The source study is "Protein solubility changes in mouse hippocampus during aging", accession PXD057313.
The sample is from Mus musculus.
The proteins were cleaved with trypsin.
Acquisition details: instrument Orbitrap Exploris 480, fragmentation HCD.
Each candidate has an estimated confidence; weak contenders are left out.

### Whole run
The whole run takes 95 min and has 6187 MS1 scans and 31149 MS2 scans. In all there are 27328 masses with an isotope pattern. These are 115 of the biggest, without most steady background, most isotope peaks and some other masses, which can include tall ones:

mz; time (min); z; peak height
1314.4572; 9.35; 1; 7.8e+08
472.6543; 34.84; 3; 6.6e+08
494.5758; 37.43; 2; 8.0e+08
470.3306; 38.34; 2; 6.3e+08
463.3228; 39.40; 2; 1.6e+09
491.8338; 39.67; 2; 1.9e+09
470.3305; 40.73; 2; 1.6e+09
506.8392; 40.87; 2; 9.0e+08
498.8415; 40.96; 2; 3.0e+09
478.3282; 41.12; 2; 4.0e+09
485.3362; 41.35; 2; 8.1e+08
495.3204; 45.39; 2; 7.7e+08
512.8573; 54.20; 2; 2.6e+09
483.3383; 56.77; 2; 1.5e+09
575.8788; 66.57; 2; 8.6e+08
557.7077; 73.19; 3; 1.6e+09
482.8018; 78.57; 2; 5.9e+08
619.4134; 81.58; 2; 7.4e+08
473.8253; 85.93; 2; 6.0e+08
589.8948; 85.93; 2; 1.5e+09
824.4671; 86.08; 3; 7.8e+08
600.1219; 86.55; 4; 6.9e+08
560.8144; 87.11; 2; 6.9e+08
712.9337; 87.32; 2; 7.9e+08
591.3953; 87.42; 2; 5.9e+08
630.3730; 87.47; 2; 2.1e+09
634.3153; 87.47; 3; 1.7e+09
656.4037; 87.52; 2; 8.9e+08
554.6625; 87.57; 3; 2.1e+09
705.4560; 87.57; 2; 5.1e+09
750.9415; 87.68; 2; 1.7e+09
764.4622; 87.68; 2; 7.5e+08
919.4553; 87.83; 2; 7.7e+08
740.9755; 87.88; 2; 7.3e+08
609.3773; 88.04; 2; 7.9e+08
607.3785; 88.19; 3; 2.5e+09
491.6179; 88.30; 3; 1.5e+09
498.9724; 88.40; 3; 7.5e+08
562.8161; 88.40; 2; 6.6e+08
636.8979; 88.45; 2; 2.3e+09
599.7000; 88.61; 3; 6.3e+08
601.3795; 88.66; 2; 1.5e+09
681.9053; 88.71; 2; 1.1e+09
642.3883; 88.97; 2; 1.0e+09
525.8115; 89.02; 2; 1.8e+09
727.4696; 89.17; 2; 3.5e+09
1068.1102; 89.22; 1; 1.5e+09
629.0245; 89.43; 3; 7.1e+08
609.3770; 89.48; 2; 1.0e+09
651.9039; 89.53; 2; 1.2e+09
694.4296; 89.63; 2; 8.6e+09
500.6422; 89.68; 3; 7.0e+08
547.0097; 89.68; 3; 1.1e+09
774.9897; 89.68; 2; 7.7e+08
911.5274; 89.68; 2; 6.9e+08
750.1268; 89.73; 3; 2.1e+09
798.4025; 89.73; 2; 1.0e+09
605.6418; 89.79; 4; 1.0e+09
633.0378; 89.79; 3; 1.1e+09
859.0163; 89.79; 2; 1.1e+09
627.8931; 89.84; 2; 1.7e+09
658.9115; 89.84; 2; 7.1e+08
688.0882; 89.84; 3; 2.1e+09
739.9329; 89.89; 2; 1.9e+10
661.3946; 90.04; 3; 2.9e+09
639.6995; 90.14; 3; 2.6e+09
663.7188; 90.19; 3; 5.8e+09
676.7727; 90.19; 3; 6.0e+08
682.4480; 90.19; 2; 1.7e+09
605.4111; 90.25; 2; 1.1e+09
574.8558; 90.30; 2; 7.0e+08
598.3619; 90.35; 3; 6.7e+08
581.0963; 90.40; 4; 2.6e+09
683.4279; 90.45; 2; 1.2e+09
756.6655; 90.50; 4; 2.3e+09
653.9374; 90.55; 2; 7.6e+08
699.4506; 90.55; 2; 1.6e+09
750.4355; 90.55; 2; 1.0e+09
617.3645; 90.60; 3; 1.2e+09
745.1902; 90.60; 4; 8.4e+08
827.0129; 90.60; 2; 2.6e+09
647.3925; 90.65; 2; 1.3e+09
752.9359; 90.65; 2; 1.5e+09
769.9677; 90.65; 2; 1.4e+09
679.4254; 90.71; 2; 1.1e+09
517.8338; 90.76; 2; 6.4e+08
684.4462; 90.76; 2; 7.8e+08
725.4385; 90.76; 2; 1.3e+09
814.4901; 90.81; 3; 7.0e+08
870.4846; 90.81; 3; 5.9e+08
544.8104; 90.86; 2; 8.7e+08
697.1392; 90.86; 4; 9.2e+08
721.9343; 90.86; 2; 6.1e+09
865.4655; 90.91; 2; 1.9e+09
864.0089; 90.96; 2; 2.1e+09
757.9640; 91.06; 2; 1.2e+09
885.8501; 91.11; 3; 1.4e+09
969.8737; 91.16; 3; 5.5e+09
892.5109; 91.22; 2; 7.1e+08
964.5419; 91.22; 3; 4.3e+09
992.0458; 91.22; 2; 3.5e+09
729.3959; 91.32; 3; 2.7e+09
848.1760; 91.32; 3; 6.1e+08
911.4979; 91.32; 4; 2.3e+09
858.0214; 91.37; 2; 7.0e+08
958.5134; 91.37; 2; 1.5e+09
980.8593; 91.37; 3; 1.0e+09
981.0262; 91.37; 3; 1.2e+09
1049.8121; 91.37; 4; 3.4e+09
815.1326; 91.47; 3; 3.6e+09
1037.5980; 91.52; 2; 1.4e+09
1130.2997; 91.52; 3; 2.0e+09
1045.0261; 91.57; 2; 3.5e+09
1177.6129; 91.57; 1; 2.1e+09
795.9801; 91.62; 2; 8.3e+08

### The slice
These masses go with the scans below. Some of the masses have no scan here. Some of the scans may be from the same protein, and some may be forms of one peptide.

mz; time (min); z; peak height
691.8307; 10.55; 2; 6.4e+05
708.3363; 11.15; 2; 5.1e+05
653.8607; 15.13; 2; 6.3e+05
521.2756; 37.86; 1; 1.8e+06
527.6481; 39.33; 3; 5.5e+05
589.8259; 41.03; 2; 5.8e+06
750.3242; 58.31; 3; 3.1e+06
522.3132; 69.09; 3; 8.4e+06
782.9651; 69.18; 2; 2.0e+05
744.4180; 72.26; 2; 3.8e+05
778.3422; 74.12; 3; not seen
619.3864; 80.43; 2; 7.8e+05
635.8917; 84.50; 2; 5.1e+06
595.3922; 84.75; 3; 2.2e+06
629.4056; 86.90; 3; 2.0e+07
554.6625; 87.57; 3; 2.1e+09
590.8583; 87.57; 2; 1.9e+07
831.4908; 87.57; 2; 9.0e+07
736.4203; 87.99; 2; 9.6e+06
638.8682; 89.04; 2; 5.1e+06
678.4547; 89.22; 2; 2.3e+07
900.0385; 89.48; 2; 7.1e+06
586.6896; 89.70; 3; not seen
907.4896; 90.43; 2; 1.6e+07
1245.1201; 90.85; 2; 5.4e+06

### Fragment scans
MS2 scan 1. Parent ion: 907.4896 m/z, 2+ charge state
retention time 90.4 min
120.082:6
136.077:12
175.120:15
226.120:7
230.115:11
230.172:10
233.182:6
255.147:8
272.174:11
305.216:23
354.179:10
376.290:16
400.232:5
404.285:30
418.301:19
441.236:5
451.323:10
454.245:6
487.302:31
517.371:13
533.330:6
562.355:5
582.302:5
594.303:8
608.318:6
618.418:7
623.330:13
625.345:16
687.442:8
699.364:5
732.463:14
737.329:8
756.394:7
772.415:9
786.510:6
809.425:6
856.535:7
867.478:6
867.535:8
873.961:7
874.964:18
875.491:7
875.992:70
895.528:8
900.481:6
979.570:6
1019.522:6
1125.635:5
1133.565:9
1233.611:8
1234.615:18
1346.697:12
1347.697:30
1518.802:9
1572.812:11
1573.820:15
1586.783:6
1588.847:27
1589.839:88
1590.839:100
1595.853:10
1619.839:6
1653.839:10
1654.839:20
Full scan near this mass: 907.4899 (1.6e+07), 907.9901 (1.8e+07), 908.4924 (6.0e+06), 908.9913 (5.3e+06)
Best candidate: [+304.2071]-VLTNYM[+15.9949]FPQQPR
Est. probability: 99%
Source protein: Leucine-rich repeat-containing protein 7 (Lrrc7, Q80TE7) (or a close relative)
What each peak is: 175.120 = y1, 272.174 = y2, 400.232 = y3, 625.345 = y5, 772.415 = y6, 404.285 = b1, 517.371 = b2, 618.418 = b3, 732.463 = b4, 895.528 = b5, 255.147 = y2-NH3, 608.318 = y5-NH3, 1233.611 = y10-CH4SO, 1346.697 = y11-CH4SO, 1125.635 = b7-CH4SO, 376.290 = a1, 867.535 = a5, 875.491 = precursor-CH4SO(2+), 120.082 = immonium F, 136.077 = immonium Y, 305.216 = whole tag

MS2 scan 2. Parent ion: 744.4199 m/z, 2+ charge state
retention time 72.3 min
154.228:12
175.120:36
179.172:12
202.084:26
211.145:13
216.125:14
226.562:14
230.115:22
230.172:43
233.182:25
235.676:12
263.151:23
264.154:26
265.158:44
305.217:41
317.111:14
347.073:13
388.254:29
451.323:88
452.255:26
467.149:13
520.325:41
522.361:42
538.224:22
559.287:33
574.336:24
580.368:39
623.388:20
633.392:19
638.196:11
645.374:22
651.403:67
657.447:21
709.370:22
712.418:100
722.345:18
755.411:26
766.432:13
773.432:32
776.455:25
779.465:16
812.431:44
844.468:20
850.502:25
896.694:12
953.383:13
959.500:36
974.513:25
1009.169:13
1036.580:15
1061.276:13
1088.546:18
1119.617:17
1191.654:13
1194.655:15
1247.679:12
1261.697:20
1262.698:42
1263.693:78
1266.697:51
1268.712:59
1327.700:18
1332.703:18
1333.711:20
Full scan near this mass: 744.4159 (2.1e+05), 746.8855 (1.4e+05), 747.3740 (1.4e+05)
Best candidate: [+304.2071]-M[+15.9949]WAQAEK[+304.2071]
Est. probability: 99%
Source protein: Protein phosphatase 1 regulatory subunit 16A (Ppp1r16a, Q923M0)
What each peak is: 451.323 = y1, 580.368 = y2, 651.403 = y3, 779.465 = y4, 850.502 = y5, 1036.580 = y6, 452.255 = b1, 709.370 = b3, 633.392 = y3-H2O, 574.336 = b2-CH4SO, 645.374 = b3-CH4SO, 773.432 = b4-CH4SO, 844.468 = b5-CH4SO, 712.418 = precursor-CH4SO(2+), 305.217 = whole tag

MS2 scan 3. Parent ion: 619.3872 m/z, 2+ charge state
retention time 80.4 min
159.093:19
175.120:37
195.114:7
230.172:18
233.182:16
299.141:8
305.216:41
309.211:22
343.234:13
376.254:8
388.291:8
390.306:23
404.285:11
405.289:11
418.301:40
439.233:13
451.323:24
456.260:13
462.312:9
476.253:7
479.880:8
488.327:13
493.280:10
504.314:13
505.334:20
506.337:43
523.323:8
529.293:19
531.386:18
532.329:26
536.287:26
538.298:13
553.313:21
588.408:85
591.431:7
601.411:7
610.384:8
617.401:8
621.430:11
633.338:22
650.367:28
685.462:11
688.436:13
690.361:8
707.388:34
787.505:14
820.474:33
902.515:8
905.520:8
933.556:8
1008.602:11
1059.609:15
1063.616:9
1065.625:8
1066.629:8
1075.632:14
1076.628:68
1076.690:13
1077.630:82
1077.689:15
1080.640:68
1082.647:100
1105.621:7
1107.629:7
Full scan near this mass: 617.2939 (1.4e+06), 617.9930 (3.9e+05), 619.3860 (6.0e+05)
Best candidate: [+304.2071]-LLGPPPPSR
Est. probability: 99%
Source protein: Serine/threonine-protein phosphatase 1 regulatory subunit 10 (Ppp1r10, Q80W00)
What each peak is: 175.120 = y1, 456.260 = y4, 553.313 = y5, 650.367 = y6, 707.388 = y7, 820.474 = y8, 418.301 = b1, 531.386 = b2, 588.408 = b3, 685.462 = b4, 439.233 = y4-NH3, 536.287 = y5-NH3, 633.338 = y6-NH3, 690.361 = y7-NH3, 390.306 = a1, 610.384 = precursor-H2O(2+), 476.253 = internal PPPPS, 305.216 = whole tag

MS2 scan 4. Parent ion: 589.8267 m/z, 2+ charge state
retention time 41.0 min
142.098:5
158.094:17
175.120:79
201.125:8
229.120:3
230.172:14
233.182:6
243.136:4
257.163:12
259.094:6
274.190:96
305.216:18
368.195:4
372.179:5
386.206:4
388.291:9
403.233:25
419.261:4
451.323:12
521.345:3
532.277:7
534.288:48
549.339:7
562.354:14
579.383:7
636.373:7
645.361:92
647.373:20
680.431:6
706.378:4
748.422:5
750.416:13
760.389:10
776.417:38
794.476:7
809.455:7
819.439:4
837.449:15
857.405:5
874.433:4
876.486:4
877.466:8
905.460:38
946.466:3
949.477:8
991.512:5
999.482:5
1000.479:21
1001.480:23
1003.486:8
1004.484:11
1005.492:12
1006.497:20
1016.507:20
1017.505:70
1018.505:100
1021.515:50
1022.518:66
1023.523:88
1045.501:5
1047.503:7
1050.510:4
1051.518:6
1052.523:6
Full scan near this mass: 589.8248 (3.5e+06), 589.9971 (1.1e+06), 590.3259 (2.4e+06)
Best candidate: [+304.2071]-NDLEEVR
Est. probability: 99%
Source protein: Protein phosphatase 1 regulatory subunit 16A (Ppp1r16a, Q923M0)
What each peak is: 175.120 = y1, 274.190 = y2, 403.233 = y3, 532.277 = y4, 645.361 = y5, 760.389 = y6, 419.261 = b1, 534.288 = b2, 647.373 = b3, 776.417 = b4, 905.460 = b5, 158.094 = y1-NH3, 257.163 = y2-NH3, 386.206 = y3-NH3, 748.422 = a4, 877.466 = a5, 372.179 = internal LEE, 305.216 = whole tag

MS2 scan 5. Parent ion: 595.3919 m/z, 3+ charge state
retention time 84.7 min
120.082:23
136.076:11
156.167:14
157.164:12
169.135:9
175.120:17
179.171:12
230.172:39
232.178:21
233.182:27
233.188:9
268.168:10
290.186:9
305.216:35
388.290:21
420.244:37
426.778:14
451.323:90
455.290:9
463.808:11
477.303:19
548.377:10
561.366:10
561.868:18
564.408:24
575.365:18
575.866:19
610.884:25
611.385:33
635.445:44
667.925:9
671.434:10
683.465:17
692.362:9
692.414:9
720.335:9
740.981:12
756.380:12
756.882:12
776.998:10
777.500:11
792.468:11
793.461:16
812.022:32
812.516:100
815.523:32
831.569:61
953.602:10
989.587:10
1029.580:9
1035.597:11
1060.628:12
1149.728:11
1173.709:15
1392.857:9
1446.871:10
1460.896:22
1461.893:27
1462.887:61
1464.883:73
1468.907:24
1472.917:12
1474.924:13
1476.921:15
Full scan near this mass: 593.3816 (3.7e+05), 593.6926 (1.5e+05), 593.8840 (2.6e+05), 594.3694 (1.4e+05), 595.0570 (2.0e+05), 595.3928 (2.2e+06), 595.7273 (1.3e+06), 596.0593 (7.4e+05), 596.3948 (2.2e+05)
Best candidate: [+304.2071]-DK[+304.2071]TPVAIK[+304.2071]
Est. probability: 99%
Source protein: Tyrosine-protein kinase Fer (Fer, P70451)
What each peak is: 451.323 = y1, 564.408 = y2, 635.445 = y3, 831.569 = y5, 420.244 = b1, 426.778 = b2(2+), 953.602 = b3, 477.303 = b3(2+), 1149.728 = b5, 575.365 = b5(2+), 610.884 = b6(2+), 268.168 = internal PVA, 305.216 = whole tag, 575.866 = b5(2+) M+1, 611.385 = b6(2+) M+1

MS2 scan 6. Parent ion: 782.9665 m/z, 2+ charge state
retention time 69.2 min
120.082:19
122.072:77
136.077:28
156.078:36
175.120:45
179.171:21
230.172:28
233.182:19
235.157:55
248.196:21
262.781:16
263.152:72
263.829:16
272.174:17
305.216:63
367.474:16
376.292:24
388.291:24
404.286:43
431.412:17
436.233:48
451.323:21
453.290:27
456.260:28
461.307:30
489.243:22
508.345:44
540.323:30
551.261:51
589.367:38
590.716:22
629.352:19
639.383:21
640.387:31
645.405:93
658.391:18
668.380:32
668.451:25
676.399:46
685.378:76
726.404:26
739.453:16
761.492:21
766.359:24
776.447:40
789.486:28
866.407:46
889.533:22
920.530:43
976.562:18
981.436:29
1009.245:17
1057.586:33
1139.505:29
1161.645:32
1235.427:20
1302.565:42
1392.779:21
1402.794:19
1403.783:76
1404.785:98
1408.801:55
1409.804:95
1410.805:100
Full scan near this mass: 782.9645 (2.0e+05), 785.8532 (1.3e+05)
Best candidate: [+304.2071]-VGQSIMHGK[+304.2071]
Est. probability: 99%
Source protein: Adenylate cyclase type 9 (Adcy9, P51830)
What each peak is: 451.323 = y1, 508.345 = y2, 645.405 = y3, 776.447 = y4, 889.533 = y5, 976.562 = y6, 1161.645 = y8, 404.286 = b1, 461.307 = b2, 589.367 = b3, 676.399 = b4, 789.486 = b5, 920.530 = b6, 1057.586 = b7, 658.391 = b4-H2O, 376.292 = a1, 761.492 = a5, 305.216 = whole tag

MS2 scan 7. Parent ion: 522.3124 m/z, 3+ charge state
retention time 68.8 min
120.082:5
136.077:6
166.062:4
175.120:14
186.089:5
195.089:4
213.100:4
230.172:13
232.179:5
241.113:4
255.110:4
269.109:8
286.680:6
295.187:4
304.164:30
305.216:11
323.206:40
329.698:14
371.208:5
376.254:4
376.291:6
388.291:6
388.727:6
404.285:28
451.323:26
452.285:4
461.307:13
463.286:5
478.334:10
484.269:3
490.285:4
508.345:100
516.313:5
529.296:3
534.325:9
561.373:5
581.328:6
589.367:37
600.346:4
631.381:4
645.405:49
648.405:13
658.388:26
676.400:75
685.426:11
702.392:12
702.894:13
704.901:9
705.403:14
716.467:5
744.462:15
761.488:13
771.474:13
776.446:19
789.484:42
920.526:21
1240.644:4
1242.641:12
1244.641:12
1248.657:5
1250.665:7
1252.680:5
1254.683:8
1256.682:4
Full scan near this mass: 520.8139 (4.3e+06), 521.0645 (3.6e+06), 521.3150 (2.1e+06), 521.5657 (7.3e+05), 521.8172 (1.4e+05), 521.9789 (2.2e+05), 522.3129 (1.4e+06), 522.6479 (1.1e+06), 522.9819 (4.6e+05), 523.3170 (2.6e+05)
The same neutral mass as scan 6, in a different charge state and at about the same time. The peaks in common include scan 6's b3, b4, b5, b6, y1, y2, y3 and y4.
Best candidate: [+304.2071]-VGQSIMHGK[+304.2071]
Est. probability: 99%
Source protein: Adenylate cyclase type 9 (Adcy9, P51830)
What each peak is: 451.323 = y1, 508.345 = y2, 645.405 = y3, 323.206 = y3(2+), 776.446 = y4, 388.727 = y4(2+), 581.328 = y8(2+), 404.285 = b1, 461.307 = b2, 589.367 = b3, 676.400 = b4, 789.484 = b5, 920.526 = b6, 529.296 = b7(2+), 658.388 = b4-H2O, 771.474 = b5-H2O, 376.291 = a1, 561.373 = a3, 648.405 = a4, 761.488 = a5, 516.313 = precursor-H2O(3+), 186.089 = internal GQ, 195.089 = internal HG, 241.113 = internal MH-CO, 269.109 = internal MH, 305.216 = whole tag

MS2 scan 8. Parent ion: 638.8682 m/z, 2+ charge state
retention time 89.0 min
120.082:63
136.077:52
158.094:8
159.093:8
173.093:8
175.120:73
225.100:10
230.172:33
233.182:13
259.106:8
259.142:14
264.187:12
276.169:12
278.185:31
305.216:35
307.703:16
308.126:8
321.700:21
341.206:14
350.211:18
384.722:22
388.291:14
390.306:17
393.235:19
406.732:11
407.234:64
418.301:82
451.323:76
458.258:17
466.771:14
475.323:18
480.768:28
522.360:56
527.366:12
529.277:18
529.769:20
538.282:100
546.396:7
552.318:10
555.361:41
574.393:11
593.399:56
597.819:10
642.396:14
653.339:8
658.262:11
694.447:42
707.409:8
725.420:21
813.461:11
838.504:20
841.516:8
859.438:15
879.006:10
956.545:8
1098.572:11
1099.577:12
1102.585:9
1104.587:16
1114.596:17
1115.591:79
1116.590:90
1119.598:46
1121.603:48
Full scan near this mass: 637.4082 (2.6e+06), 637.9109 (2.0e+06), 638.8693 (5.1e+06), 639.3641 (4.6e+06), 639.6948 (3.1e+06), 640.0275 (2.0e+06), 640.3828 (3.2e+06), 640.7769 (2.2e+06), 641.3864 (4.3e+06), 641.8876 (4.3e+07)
Best candidate: [+304.2071]-IGYSLYTR
Est. probability: 90%
Source protein: Isoform 4 of Probable thioesterase PNKD (Pnkd, Q69ZP3-4)
What each peak is: 175.120 = y1, 276.169 = y2, 552.318 = y4, 859.438 = y7, 418.301 = b1, 475.323 = b2, 725.420 = b4, 838.504 = b5, 158.094 = y1-NH3, 259.142 = y2-NH3, 707.409 = b4-H2O, 390.306 = a1, 308.126 = internal GYS, 136.077 = immonium Y, 305.216 = whole tag

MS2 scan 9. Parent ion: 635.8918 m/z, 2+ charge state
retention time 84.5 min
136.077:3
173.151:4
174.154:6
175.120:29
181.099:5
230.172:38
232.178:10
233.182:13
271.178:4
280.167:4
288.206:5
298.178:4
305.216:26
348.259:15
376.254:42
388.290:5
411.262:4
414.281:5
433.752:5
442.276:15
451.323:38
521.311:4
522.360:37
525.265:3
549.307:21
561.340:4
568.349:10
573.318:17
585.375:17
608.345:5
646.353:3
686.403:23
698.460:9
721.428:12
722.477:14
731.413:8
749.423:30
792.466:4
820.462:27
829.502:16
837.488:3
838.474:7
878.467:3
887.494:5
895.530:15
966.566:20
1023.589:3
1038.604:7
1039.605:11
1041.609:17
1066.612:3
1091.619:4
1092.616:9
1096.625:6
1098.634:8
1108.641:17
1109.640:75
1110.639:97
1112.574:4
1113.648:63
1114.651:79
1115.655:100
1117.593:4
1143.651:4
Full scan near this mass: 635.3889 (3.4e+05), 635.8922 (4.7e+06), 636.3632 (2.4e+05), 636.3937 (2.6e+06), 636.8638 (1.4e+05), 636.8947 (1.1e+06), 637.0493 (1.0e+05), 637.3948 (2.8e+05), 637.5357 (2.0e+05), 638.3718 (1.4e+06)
Best candidate: [+304.2071]-HMLPTVLR
Est. probability: 90%
Source protein: Serine/threonine-protein phosphatase 2A 65 kDa regulatory subunit A alpha isoform (Ppp2r1a, Q76MZ3)
What each peak is: 175.120 = y1, 288.206 = y2, 585.375 = y5, 698.460 = y6, 829.502 = y7, 442.276 = b1, 573.318 = b2, 686.403 = b3, 271.178 = y2-NH3, 568.349 = y5-NH3, 433.752 = b5-H2O(2+), 414.281 = a1, 305.216 = whole tag

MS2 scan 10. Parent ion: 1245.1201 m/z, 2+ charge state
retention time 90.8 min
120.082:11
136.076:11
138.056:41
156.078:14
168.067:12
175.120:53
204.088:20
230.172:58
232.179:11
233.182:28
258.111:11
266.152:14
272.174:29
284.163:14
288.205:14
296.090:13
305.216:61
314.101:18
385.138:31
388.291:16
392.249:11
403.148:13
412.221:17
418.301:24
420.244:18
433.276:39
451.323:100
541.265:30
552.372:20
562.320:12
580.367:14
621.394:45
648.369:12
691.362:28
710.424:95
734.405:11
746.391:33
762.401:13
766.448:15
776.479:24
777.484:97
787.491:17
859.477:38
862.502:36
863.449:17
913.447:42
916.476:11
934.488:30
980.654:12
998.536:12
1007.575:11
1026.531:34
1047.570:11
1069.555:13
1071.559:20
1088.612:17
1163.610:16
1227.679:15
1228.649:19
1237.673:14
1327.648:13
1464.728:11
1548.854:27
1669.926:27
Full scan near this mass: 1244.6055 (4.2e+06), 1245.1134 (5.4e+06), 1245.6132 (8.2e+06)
Best candidate: [+304.2071]-QEEATALEEDSTDWEK[+304.2071]
Est. probability: 99%
Source protein: Synapse-associated protein 1 (Syap1, Q9D5V6)
What each peak is: 451.323 = y1, 580.367 = y2, 766.448 = y3, 1069.555 = y6, 433.276 = b1, 562.320 = b2, 691.362 = b3, 762.401 = b4, 863.449 = b5, 934.488 = b6, 1047.570 = b7, 916.476 = b6-H2O, 734.405 = a4, 305.216 = whole tag

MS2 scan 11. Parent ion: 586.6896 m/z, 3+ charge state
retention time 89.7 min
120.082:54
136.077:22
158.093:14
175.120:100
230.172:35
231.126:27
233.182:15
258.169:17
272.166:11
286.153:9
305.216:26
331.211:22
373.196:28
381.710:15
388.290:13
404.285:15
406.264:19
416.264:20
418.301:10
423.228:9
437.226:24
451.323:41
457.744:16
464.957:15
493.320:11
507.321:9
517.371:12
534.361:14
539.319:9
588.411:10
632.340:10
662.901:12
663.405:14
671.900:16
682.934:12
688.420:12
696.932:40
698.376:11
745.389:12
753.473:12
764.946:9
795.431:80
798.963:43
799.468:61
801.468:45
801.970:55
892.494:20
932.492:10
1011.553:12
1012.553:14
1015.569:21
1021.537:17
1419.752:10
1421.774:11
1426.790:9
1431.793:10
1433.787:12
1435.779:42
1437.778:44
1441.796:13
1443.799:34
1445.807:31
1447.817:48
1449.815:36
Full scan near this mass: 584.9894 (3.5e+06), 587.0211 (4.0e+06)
Best candidate: [+304.2071]-K[+304.2071]EFLSELQR
Est. probability: 99%
Source protein: Septin-8 (Septin8, Q8CHH9)
What each peak is: 175.120 = y1, 416.264 = y3, 632.340 = y5, 892.494 = y7, 1021.537 = y8, 507.321 = b3(2+), 671.900 = b6(2+), 158.093 = y1-NH3, 286.153 = y2-NH3, 662.901 = b6-H2O(2+), 120.082 = immonium F, 305.216 = whole tag, 663.405 = b6-H2O(2+) M+1

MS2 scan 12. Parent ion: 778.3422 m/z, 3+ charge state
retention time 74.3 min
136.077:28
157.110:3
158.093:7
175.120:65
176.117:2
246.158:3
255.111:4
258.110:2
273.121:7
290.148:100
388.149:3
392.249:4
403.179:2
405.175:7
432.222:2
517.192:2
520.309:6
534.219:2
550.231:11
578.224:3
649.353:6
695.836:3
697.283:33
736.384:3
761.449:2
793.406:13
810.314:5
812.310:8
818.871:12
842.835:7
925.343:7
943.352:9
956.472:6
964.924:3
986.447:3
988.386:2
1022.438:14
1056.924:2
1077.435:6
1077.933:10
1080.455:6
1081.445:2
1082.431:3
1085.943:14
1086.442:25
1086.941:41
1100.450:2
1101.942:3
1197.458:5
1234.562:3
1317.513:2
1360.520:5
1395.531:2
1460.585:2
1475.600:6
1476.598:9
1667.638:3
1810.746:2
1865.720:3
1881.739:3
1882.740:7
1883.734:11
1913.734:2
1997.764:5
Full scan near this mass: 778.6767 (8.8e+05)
Best candidate: [+304.2071]-SQESGYYDRMDYEDDR
Est. probability: 99%
Source protein: Matrin-3 (Matr3, Q8K310)
What each peak is: 175.120 = y1, 290.148 = y2, 405.175 = y3, 534.219 = y4, 697.283 = y5, 812.310 = y6, 943.352 = y7, 550.231 = y8(2+), 842.835 = y13(2+), 392.249 = b1, 520.309 = b2, 649.353 = b3, 736.384 = b4, 793.406 = b5, 956.472 = b6, 1234.562 = b8, 695.836 = b9(2+), 818.871 = b11(2+), 964.924 = b13(2+), 1022.438 = b14(2+), 157.110 = y1-H2O, 158.093 = y1-NH3, 273.121 = y2-NH3, 388.149 = y3-NH3, 517.192 = y4-NH3, 925.343 = y7-H2O, 1081.445 = y8-H2O, 1082.431 = y8-NH3, 1197.458 = y9-NH3, 1360.520 = y10-NH3, 1667.638 = y13-NH3, 258.110 = internal QE, 403.179 = internal DRM, 136.077 = immonium Y

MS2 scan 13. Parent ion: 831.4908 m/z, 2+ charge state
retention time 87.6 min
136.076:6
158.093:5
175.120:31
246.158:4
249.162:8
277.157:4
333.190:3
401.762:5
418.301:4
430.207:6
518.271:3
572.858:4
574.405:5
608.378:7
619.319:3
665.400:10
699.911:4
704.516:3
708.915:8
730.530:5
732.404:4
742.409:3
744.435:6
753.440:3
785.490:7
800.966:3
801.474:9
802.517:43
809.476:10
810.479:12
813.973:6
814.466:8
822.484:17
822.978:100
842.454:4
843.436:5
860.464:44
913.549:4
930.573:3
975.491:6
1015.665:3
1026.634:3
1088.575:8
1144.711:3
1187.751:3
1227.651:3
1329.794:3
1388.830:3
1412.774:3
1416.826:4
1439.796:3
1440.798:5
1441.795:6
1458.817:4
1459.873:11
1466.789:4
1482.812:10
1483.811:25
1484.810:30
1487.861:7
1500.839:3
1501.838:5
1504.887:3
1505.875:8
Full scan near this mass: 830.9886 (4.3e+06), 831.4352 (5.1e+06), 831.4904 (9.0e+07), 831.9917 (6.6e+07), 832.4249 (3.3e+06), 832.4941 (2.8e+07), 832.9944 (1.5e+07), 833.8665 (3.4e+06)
Best candidate: [+304.2071]-LRLDQLTANSAR
Est. probability: 99%
Source protein: Glial fibrillary acidic protein (Gfap, P03995)
What each peak is: 175.120 = y1, 246.158 = y2, 333.190 = y3, 518.271 = y5, 619.319 = y6, 732.404 = y7, 860.464 = y8, 975.491 = y9, 1088.575 = y10, 418.301 = b1, 574.405 = b2, 802.517 = b4, 930.573 = b5, 1144.711 = b7, 572.858 = b7(2+), 608.378 = b8(2+), 1329.794 = b9, 665.400 = b9(2+), 1416.826 = b10, 708.915 = b10(2+), 1487.861 = b11, 744.435 = b11(2+), 158.093 = y1-NH3, 430.207 = y4-NH3, 842.454 = y8-H2O, 843.436 = y8-NH3, 1227.651 = y11-NH3, 785.490 = b4-NH3, 913.549 = b5-NH3, 1026.634 = b6-NH3, 699.911 = b10-H2O(2+), 1388.830 = a10, 1459.873 = a11, 822.484 = precursor-H2O(2+), 822.978 = precursor-NH3(2+)

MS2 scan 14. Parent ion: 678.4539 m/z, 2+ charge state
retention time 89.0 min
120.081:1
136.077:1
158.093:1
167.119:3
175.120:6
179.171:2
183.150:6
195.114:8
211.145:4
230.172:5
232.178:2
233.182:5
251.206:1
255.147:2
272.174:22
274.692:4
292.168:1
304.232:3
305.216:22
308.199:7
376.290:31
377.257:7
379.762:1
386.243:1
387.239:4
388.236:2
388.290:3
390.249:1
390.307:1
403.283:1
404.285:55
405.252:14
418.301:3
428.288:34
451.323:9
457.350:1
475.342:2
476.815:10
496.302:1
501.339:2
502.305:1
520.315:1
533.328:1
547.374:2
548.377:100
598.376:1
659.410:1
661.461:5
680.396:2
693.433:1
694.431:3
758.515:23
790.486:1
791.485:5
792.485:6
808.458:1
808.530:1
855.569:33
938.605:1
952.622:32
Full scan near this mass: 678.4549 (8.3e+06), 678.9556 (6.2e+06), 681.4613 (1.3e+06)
Best candidate: [+304.2071]-VPPPIPK[+304.2071]
Est. probability: 40%
Could also be: [+304.2071]-VPPPLPK[+304.2071] (40%); another sequence or form (20%)
Source protein: Disks large-associated protein 3 (Dlgap3, Q6PFD5) (or a close relative)
What each peak is (top candidate): 451.323 = y1, 548.377 = y2, 661.461 = y3, 758.515 = y4, 379.762 = y4(2+), 855.569 = y5, 428.288 = y5(2+), 952.622 = y6, 476.815 = y6(2+), 404.285 = b1, 501.339 = b2, 808.530 = b5, 376.290 = a1, 167.119 = internal PP-CO, 183.150 = internal PI-CO, 195.114 = internal PP, 211.145 = internal PI, 292.168 = internal PPP, 308.199 = internal PPI, 405.252 = internal PPPI, 502.305 = internal PPPIP, 305.216 = whole tag

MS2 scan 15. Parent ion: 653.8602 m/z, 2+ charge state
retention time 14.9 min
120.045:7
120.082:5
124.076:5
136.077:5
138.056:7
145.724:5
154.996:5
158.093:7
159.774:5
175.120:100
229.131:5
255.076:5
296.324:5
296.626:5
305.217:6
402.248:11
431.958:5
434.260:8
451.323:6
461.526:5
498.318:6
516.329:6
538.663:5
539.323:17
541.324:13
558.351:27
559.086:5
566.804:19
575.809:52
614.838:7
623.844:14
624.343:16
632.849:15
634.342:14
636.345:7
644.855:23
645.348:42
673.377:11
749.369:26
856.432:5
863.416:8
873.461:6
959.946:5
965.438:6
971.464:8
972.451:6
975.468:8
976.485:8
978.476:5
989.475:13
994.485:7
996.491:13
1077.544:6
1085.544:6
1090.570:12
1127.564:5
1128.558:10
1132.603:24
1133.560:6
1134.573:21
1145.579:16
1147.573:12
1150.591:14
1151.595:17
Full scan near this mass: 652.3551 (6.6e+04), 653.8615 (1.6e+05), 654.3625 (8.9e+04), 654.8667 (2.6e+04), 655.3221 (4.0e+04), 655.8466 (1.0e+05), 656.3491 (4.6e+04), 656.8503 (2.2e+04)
Best candidate: [+304.2071]-EAEDNLRR
Est. probability: 95%
Source protein: Asparagine--tRNA ligase, cytoplasmic (Nars1, Q8BP47)
What each peak is: 175.120 = y1, 558.351 = y4, 673.377 = y5, 873.461 = y7, 434.260 = b1, 634.342 = b3, 749.369 = b4, 863.416 = b5, 1132.603 = b7, 566.804 = b7(2+), 158.093 = y1-NH3, 541.324 = y4-NH3, 856.432 = y7-NH3, 644.855 = precursor-H2O(2+), 645.348 = precursor-NH3(2+), 305.217 = whole tag

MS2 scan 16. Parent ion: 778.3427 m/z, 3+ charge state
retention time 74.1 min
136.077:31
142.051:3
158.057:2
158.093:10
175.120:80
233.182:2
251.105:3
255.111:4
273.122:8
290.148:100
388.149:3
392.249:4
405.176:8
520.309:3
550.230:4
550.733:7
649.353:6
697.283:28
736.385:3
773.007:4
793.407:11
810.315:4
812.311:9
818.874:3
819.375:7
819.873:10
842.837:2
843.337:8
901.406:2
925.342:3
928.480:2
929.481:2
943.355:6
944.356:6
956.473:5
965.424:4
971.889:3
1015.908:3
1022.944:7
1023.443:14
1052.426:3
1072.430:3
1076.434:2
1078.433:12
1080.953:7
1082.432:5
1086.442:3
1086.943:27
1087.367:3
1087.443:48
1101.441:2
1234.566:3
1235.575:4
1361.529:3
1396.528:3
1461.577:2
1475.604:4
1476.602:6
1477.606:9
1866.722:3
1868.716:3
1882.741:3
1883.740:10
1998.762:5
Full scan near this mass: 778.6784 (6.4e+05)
Same precursor as scan 12 and at about the same time. Shared peaks include scan 12's y1, y2, y3, y5, y6, y7, y8(2+) and y13(2+).
Best candidate: [+304.2071]-SQESGYYDRMDYEDDR
Est. probability: 99%
Source protein: Matrin-3 (Matr3, Q8K310)
What each peak is: 175.120 = y1, 290.148 = y2, 405.176 = y3, 697.283 = y5, 812.311 = y6, 943.355 = y7, 550.230 = y8(2+), 842.837 = y13(2+), 392.249 = b1, 520.309 = b2, 649.353 = b3, 736.385 = b4, 793.407 = b5, 956.473 = b6, 1234.566 = b8, 818.874 = b11(2+), 158.093 = y1-NH3, 273.122 = y2-NH3, 388.149 = y3-NH3, 925.342 = y7-H2O, 1082.432 = y8-NH3, 928.480 = a6, 136.077 = immonium Y, 929.481 = a6 M+1, 944.356 = y7 M+1, 1235.575 = b8 M+1

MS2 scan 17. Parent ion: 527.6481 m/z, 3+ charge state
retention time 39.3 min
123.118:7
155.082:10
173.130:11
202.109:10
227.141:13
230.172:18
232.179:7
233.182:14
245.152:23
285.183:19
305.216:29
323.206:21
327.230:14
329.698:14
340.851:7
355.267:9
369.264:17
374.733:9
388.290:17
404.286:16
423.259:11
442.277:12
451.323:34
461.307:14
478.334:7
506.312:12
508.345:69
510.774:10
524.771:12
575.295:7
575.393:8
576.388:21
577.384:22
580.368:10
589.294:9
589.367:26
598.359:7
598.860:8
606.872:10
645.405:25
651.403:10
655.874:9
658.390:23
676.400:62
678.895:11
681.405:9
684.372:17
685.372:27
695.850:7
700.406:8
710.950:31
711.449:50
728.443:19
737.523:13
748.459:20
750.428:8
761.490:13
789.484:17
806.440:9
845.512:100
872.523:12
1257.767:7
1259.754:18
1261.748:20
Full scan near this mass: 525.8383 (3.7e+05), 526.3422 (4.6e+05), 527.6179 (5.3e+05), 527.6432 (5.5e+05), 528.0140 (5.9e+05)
Against scan 6, the neutral mass is about 16.00 Da heavier. Recurring here: that scan's b1, b2, b3, b4, b5, y1, y2 and y3.
Best candidate: [+304.2071]-VGQSIM[+15.9949]HGK[+304.2071]
Est. probability: 90%
Source protein: Adenylate cyclase type 9 (Adcy9, P51830)
What each peak is: 451.323 = y1, 508.345 = y2, 645.405 = y3, 323.206 = y3(2+), 404.286 = b1, 461.307 = b2, 589.367 = b3, 676.400 = b4, 789.484 = b5, 728.443 = y4-CH4SO, 658.390 = b4-H2O, 872.523 = b6-CH4SO, 761.490 = a5, 506.312 = precursor-CH4SO(3+), 305.216 = whole tag

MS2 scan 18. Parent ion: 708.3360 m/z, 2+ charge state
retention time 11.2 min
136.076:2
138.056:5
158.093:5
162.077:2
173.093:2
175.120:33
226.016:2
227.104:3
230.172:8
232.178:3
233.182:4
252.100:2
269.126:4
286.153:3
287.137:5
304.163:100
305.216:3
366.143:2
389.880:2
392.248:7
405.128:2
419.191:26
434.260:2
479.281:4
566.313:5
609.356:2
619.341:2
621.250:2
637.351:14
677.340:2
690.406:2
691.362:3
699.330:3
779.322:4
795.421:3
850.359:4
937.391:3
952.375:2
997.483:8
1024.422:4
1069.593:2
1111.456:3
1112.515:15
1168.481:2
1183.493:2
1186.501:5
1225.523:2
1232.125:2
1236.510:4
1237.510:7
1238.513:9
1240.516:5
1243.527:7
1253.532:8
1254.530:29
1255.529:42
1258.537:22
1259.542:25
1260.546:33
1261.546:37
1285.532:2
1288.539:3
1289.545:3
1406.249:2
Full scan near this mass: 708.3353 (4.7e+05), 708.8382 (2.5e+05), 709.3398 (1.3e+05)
Best candidate: [+304.2071]-SSSAASSDDER
Est. probability: 98%
Source protein: PiggyBac transposable element-derived protein 5 (Pgbd5, D3YZI9)
What each peak is: 175.120 = y1, 304.163 = y2, 419.191 = y3, 621.250 = y5, 779.322 = y7, 850.359 = y8, 937.391 = y9, 1024.422 = y10, 392.248 = b1, 479.281 = b2, 566.313 = b3, 637.351 = b4, 795.421 = b6, 997.483 = b8, 1112.515 = b9, 158.093 = y1-NH3, 286.153 = y2-H2O, 287.137 = y2-NH3, 619.341 = b4-H2O, 609.356 = a4, 699.330 = precursor-H2O(2+), 405.128 = internal SSDD, 305.216 = whole tag

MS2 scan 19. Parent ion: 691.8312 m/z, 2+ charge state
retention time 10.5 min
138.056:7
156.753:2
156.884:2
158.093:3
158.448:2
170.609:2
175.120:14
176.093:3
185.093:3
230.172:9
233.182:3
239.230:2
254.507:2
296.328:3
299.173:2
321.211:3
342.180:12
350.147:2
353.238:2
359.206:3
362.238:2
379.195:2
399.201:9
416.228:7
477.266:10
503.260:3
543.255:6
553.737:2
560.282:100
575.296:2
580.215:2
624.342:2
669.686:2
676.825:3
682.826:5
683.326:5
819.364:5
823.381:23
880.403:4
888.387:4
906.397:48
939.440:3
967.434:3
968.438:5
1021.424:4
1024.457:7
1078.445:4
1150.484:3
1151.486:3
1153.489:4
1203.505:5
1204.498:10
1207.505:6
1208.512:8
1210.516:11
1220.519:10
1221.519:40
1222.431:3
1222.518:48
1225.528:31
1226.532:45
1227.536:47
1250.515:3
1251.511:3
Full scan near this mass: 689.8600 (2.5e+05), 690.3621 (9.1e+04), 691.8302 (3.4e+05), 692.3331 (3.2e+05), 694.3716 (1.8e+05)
Best candidate: [+304.2071]-GDSGSDGSGPSR
Est. probability: 99%
Source protein: Ubiquitin carboxyl-terminal hydrolase 24 (Usp24, B1AY13)
What each peak is: 175.120 = y1, 359.206 = y3, 416.228 = y4, 503.260 = y5, 560.282 = y6, 819.364 = y9, 906.397 = y10, 1021.424 = y11, 362.238 = b1, 477.266 = b2, 823.381 = b6, 880.403 = b7, 967.434 = b8, 1024.457 = b9, 158.093 = y1-NH3, 342.180 = y3-NH3, 399.201 = y4-NH3, 543.255 = y6-NH3, 888.387 = y10-H2O, 939.440 = a8, 682.826 = precursor-H2O(2+), 185.093 = internal PS, 683.326 = precursor-H2O(2+) M+1

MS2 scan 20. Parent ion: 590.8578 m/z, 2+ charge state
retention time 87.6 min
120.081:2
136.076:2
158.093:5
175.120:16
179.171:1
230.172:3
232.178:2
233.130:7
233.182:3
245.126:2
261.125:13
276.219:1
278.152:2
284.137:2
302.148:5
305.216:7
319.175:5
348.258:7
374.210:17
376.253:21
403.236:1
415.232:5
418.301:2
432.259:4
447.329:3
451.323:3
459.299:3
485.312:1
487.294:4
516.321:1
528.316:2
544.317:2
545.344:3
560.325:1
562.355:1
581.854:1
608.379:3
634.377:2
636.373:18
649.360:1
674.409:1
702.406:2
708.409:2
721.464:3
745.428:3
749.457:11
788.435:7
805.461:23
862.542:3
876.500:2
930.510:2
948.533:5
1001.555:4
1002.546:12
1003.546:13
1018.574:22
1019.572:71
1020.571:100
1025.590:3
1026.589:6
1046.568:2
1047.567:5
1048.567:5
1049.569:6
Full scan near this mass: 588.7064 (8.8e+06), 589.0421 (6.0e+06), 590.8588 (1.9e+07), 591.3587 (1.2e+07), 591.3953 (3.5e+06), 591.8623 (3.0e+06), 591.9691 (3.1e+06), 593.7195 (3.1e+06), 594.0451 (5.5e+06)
Best candidate: [+304.2071]-APYLLGSR
Est. probability: 99%
Source protein: Disks large-associated protein 3 (Dlgap3, Q6PFD5)
What each peak is: 175.120 = y1, 319.175 = y3, 432.259 = y4, 545.344 = y5, 708.409 = y6, 805.461 = y7, 403.236 = y7(2+), 376.253 = b1, 636.373 = b3, 749.457 = b4, 862.542 = b5, 158.093 = y1-NH3, 245.126 = y2-NH3, 302.148 = y3-NH3, 415.232 = y4-NH3, 528.316 = y5-NH3, 788.435 = y7-NH3, 348.258 = a1, 608.379 = a3, 721.464 = a4, 581.854 = precursor-H2O(2+), 374.210 = internal PYL, 487.294 = internal PYLL, 544.317 = internal PYLLG, 136.076 = immonium Y, 305.216 = whole tag

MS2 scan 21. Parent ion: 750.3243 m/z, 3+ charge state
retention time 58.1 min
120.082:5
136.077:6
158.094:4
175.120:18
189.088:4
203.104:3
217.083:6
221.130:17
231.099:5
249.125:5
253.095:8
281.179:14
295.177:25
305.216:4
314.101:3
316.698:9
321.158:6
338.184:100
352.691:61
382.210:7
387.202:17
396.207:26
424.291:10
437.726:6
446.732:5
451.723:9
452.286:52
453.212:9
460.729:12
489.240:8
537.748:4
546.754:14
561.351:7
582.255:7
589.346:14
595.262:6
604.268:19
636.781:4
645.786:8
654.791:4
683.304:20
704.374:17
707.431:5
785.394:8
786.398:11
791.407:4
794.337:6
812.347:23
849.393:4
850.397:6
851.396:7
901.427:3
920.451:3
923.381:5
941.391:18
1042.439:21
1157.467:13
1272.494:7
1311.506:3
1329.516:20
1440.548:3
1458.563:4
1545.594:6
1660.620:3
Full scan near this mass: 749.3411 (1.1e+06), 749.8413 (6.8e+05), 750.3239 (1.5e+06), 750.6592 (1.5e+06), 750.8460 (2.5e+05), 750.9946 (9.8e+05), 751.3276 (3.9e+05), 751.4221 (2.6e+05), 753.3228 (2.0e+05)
Best candidate: [+304.2071]-FHDSEGDDTEETEDYR
Est. probability: 99%
Source protein: Bcl-2-associated transcription factor 1 (Bclaf1, Q8K019)
What each peak is: 175.120 = y1, 338.184 = y2, 453.212 = y3, 582.255 = y4, 683.304 = y5, 812.347 = y6, 941.391 = y7, 1042.439 = y8, 1157.467 = y9, 1272.494 = y10, 1329.516 = y11, 1458.563 = y12, 1545.594 = y13, 1660.620 = y14, 452.286 = b1, 589.346 = b2, 295.177 = b2(2+), 704.374 = b3, 352.691 = b3(2+), 791.407 = b4, 396.207 = b4(2+), 920.451 = b5, 460.729 = b5(2+), 489.240 = b6(2+), 546.754 = b7(2+), 604.268 = b8(2+), 654.791 = b9(2+), 158.094 = y1-NH3, 321.158 = y2-NH3, 794.337 = y6-H2O, 923.381 = y7-H2O, 1311.506 = y11-H2O, 1440.548 = y12-H2O, 387.202 = b4-H2O(2+), 451.723 = b5-H2O(2+), 537.748 = b7-H2O(2+), 595.262 = b8-H2O(2+), 645.786 = b9-H2O(2+), 424.291 = a1, 561.351 = a2, 189.088 = internal SE-CO, 203.104 = internal TE-CO, 217.083 = internal SE, 231.099 = internal TE, 253.095 = internal HD, 120.082 = immonium F, 136.077 = immonium Y, 305.216 = whole tag

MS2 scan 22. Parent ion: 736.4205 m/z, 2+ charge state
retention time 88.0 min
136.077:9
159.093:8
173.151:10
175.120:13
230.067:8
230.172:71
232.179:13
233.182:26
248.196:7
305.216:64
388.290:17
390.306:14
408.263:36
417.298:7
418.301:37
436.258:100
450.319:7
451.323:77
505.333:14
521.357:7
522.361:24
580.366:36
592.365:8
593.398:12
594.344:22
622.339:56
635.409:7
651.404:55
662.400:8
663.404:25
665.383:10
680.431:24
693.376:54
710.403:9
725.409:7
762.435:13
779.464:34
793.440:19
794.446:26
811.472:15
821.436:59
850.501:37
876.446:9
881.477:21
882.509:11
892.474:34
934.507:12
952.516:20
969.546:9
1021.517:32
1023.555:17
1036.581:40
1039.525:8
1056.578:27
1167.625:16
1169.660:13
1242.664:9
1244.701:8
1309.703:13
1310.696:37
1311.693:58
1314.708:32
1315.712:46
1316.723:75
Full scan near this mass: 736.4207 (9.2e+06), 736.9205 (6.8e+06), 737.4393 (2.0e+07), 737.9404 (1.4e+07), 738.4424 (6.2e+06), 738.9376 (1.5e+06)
Against scan 2, the neutral mass is about 16.00 Da lighter. The peaks in common include that scan's y1, y2, y3, y4, y5 and y6. Moved by the same mass: scan 2's b1 to 436.258, b3 to 693.376.
Best candidate: [+304.2071]-MWAQAEK[+304.2071]
Est. probability: 99%
Source protein: Protein phosphatase 1 regulatory subunit 16A (Ppp1r16a, Q923M0)
What each peak is: 451.323 = y1, 580.366 = y2, 651.404 = y3, 779.464 = y4, 850.501 = y5, 1036.581 = y6, 436.258 = b1, 622.339 = b2, 693.376 = b3, 821.436 = b4, 892.474 = b5, 1021.517 = b6, 762.435 = y4-NH3, 408.263 = a1, 594.344 = a2, 665.383 = a3, 793.440 = a4, 159.093 = immonium W, 305.216 = whole tag

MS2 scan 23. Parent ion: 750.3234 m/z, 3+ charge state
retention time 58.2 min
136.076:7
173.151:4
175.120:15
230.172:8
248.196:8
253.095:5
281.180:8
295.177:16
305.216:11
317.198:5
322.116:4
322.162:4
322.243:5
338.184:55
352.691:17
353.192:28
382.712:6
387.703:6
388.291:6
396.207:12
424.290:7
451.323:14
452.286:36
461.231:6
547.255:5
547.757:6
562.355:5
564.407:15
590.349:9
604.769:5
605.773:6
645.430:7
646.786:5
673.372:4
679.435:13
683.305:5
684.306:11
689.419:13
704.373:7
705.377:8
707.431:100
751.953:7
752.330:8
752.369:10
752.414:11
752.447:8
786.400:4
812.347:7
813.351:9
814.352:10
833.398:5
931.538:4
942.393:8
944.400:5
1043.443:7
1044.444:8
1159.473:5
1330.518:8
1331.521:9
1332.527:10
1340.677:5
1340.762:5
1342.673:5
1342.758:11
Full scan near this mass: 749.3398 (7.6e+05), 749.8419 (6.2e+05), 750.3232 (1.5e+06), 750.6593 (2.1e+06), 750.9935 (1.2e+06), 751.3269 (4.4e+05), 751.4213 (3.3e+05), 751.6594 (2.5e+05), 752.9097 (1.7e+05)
The same precursor as scan 21 and at about the same time. Recurring here: scan 21's b2(2+), b3, b3(2+), b4(2+), y1, y2, y5 and y6.
Best candidate: [+304.2071]-FHDSEGDDTEETEDYR
Est. probability: 99%
Source protein: Bcl-2-associated transcription factor 1 (Bclaf1, Q8K019)
What each peak is: 175.120 = y1, 338.184 = y2, 683.305 = y5, 812.347 = y6, 452.286 = b1, 295.177 = b2(2+), 704.373 = b3, 352.691 = b3(2+), 396.207 = b4(2+), 424.290 = a1, 136.076 = immonium Y, 305.216 = whole tag

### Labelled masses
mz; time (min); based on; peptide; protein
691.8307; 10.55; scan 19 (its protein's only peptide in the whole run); [+304.2071]-GDSGSDGSGPSR; Usp24 (rests on one peptide)
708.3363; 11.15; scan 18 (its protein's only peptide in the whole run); [+304.2071]-SSSAASSDDER; Pgbd5 (rests on one peptide)
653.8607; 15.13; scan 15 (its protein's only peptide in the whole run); [+304.2071]-EAEDNLRR; Nars1 (rests on one peptide)
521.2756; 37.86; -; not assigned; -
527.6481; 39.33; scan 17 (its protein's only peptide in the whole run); [+304.2071]-VGQSIM[+15.9949]HGK[+304.2071]; Adcy9 (rests on one peptide)
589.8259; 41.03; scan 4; [+304.2071]-NDLEEVR; Ppp1r16a
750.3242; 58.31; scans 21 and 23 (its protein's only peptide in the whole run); [+304.2071]-FHDSEGDDTEETEDYR; Bclaf1 (rests on one peptide)
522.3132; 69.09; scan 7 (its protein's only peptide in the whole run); [+304.2071]-VGQSIMHGK[+304.2071]; Adcy9 (rests on one peptide)
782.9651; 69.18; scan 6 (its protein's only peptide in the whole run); [+304.2071]-VGQSIMHGK[+304.2071]; Adcy9 (rests on one peptide)
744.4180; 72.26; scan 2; [+304.2071]-M[+15.9949]WAQAEK[+304.2071]; Ppp1r16a
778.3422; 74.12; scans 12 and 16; [+304.2071]-SQESGYYDRMDYEDDR; Matr3
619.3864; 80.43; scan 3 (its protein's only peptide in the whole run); [+304.2071]-LLGPPPPSR; Ppp1r10 (rests on one peptide)
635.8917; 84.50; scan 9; [+304.2071]-HMLPTVLR; Ppp2r1a
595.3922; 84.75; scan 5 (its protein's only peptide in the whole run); [+304.2071]-DK[+304.2071]TPVAIK[+304.2071]; Fer (rests on one peptide)
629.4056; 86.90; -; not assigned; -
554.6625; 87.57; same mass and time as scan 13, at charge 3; [+304.2071]-LRLDQLTANSAR; Gfap
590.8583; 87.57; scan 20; [+304.2071]-APYLLGSR; Dlgap3
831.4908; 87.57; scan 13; [+304.2071]-LRLDQLTANSAR; Gfap
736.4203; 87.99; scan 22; [+304.2071]-MWAQAEK[+304.2071]; Ppp1r16a
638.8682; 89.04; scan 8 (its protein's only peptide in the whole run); [+304.2071]-IGYSLYTR; Pnkd (rests on one peptide)
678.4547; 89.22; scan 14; [+304.2071]-VPPPIPK[+304.2071] (I or L uncertain); Dlgap3 (or a close relative)
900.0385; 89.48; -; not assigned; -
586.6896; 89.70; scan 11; [+304.2071]-K[+304.2071]EFLSELQR; Septin8
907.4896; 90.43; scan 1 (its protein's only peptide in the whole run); [+304.2071]-VLTNYM[+15.9949]FPQQPR; Lrrc7 (or a close relative) (rests on one peptide)
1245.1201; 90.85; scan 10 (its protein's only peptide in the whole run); [+304.2071]-QEEATALEEDSTDWEK[+304.2071]; Syap1 (rests on one peptide)

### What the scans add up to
- Scans 2, 4 and 22: 2 peptides of Protein phosphatase 1 regulatory subunit 16A (Ppp1r16a, Q923M0). These scans cover residues 36-42 and 82-88 of its 524 residues.
- Scans 14 and 20: 2 peptides of Disks large-associated protein 3 (Dlgap3, Q6PFD5). These scans cover residues 31-38 and 910-916 of its 977 residues. 1 of the peptides could also come from a close relative.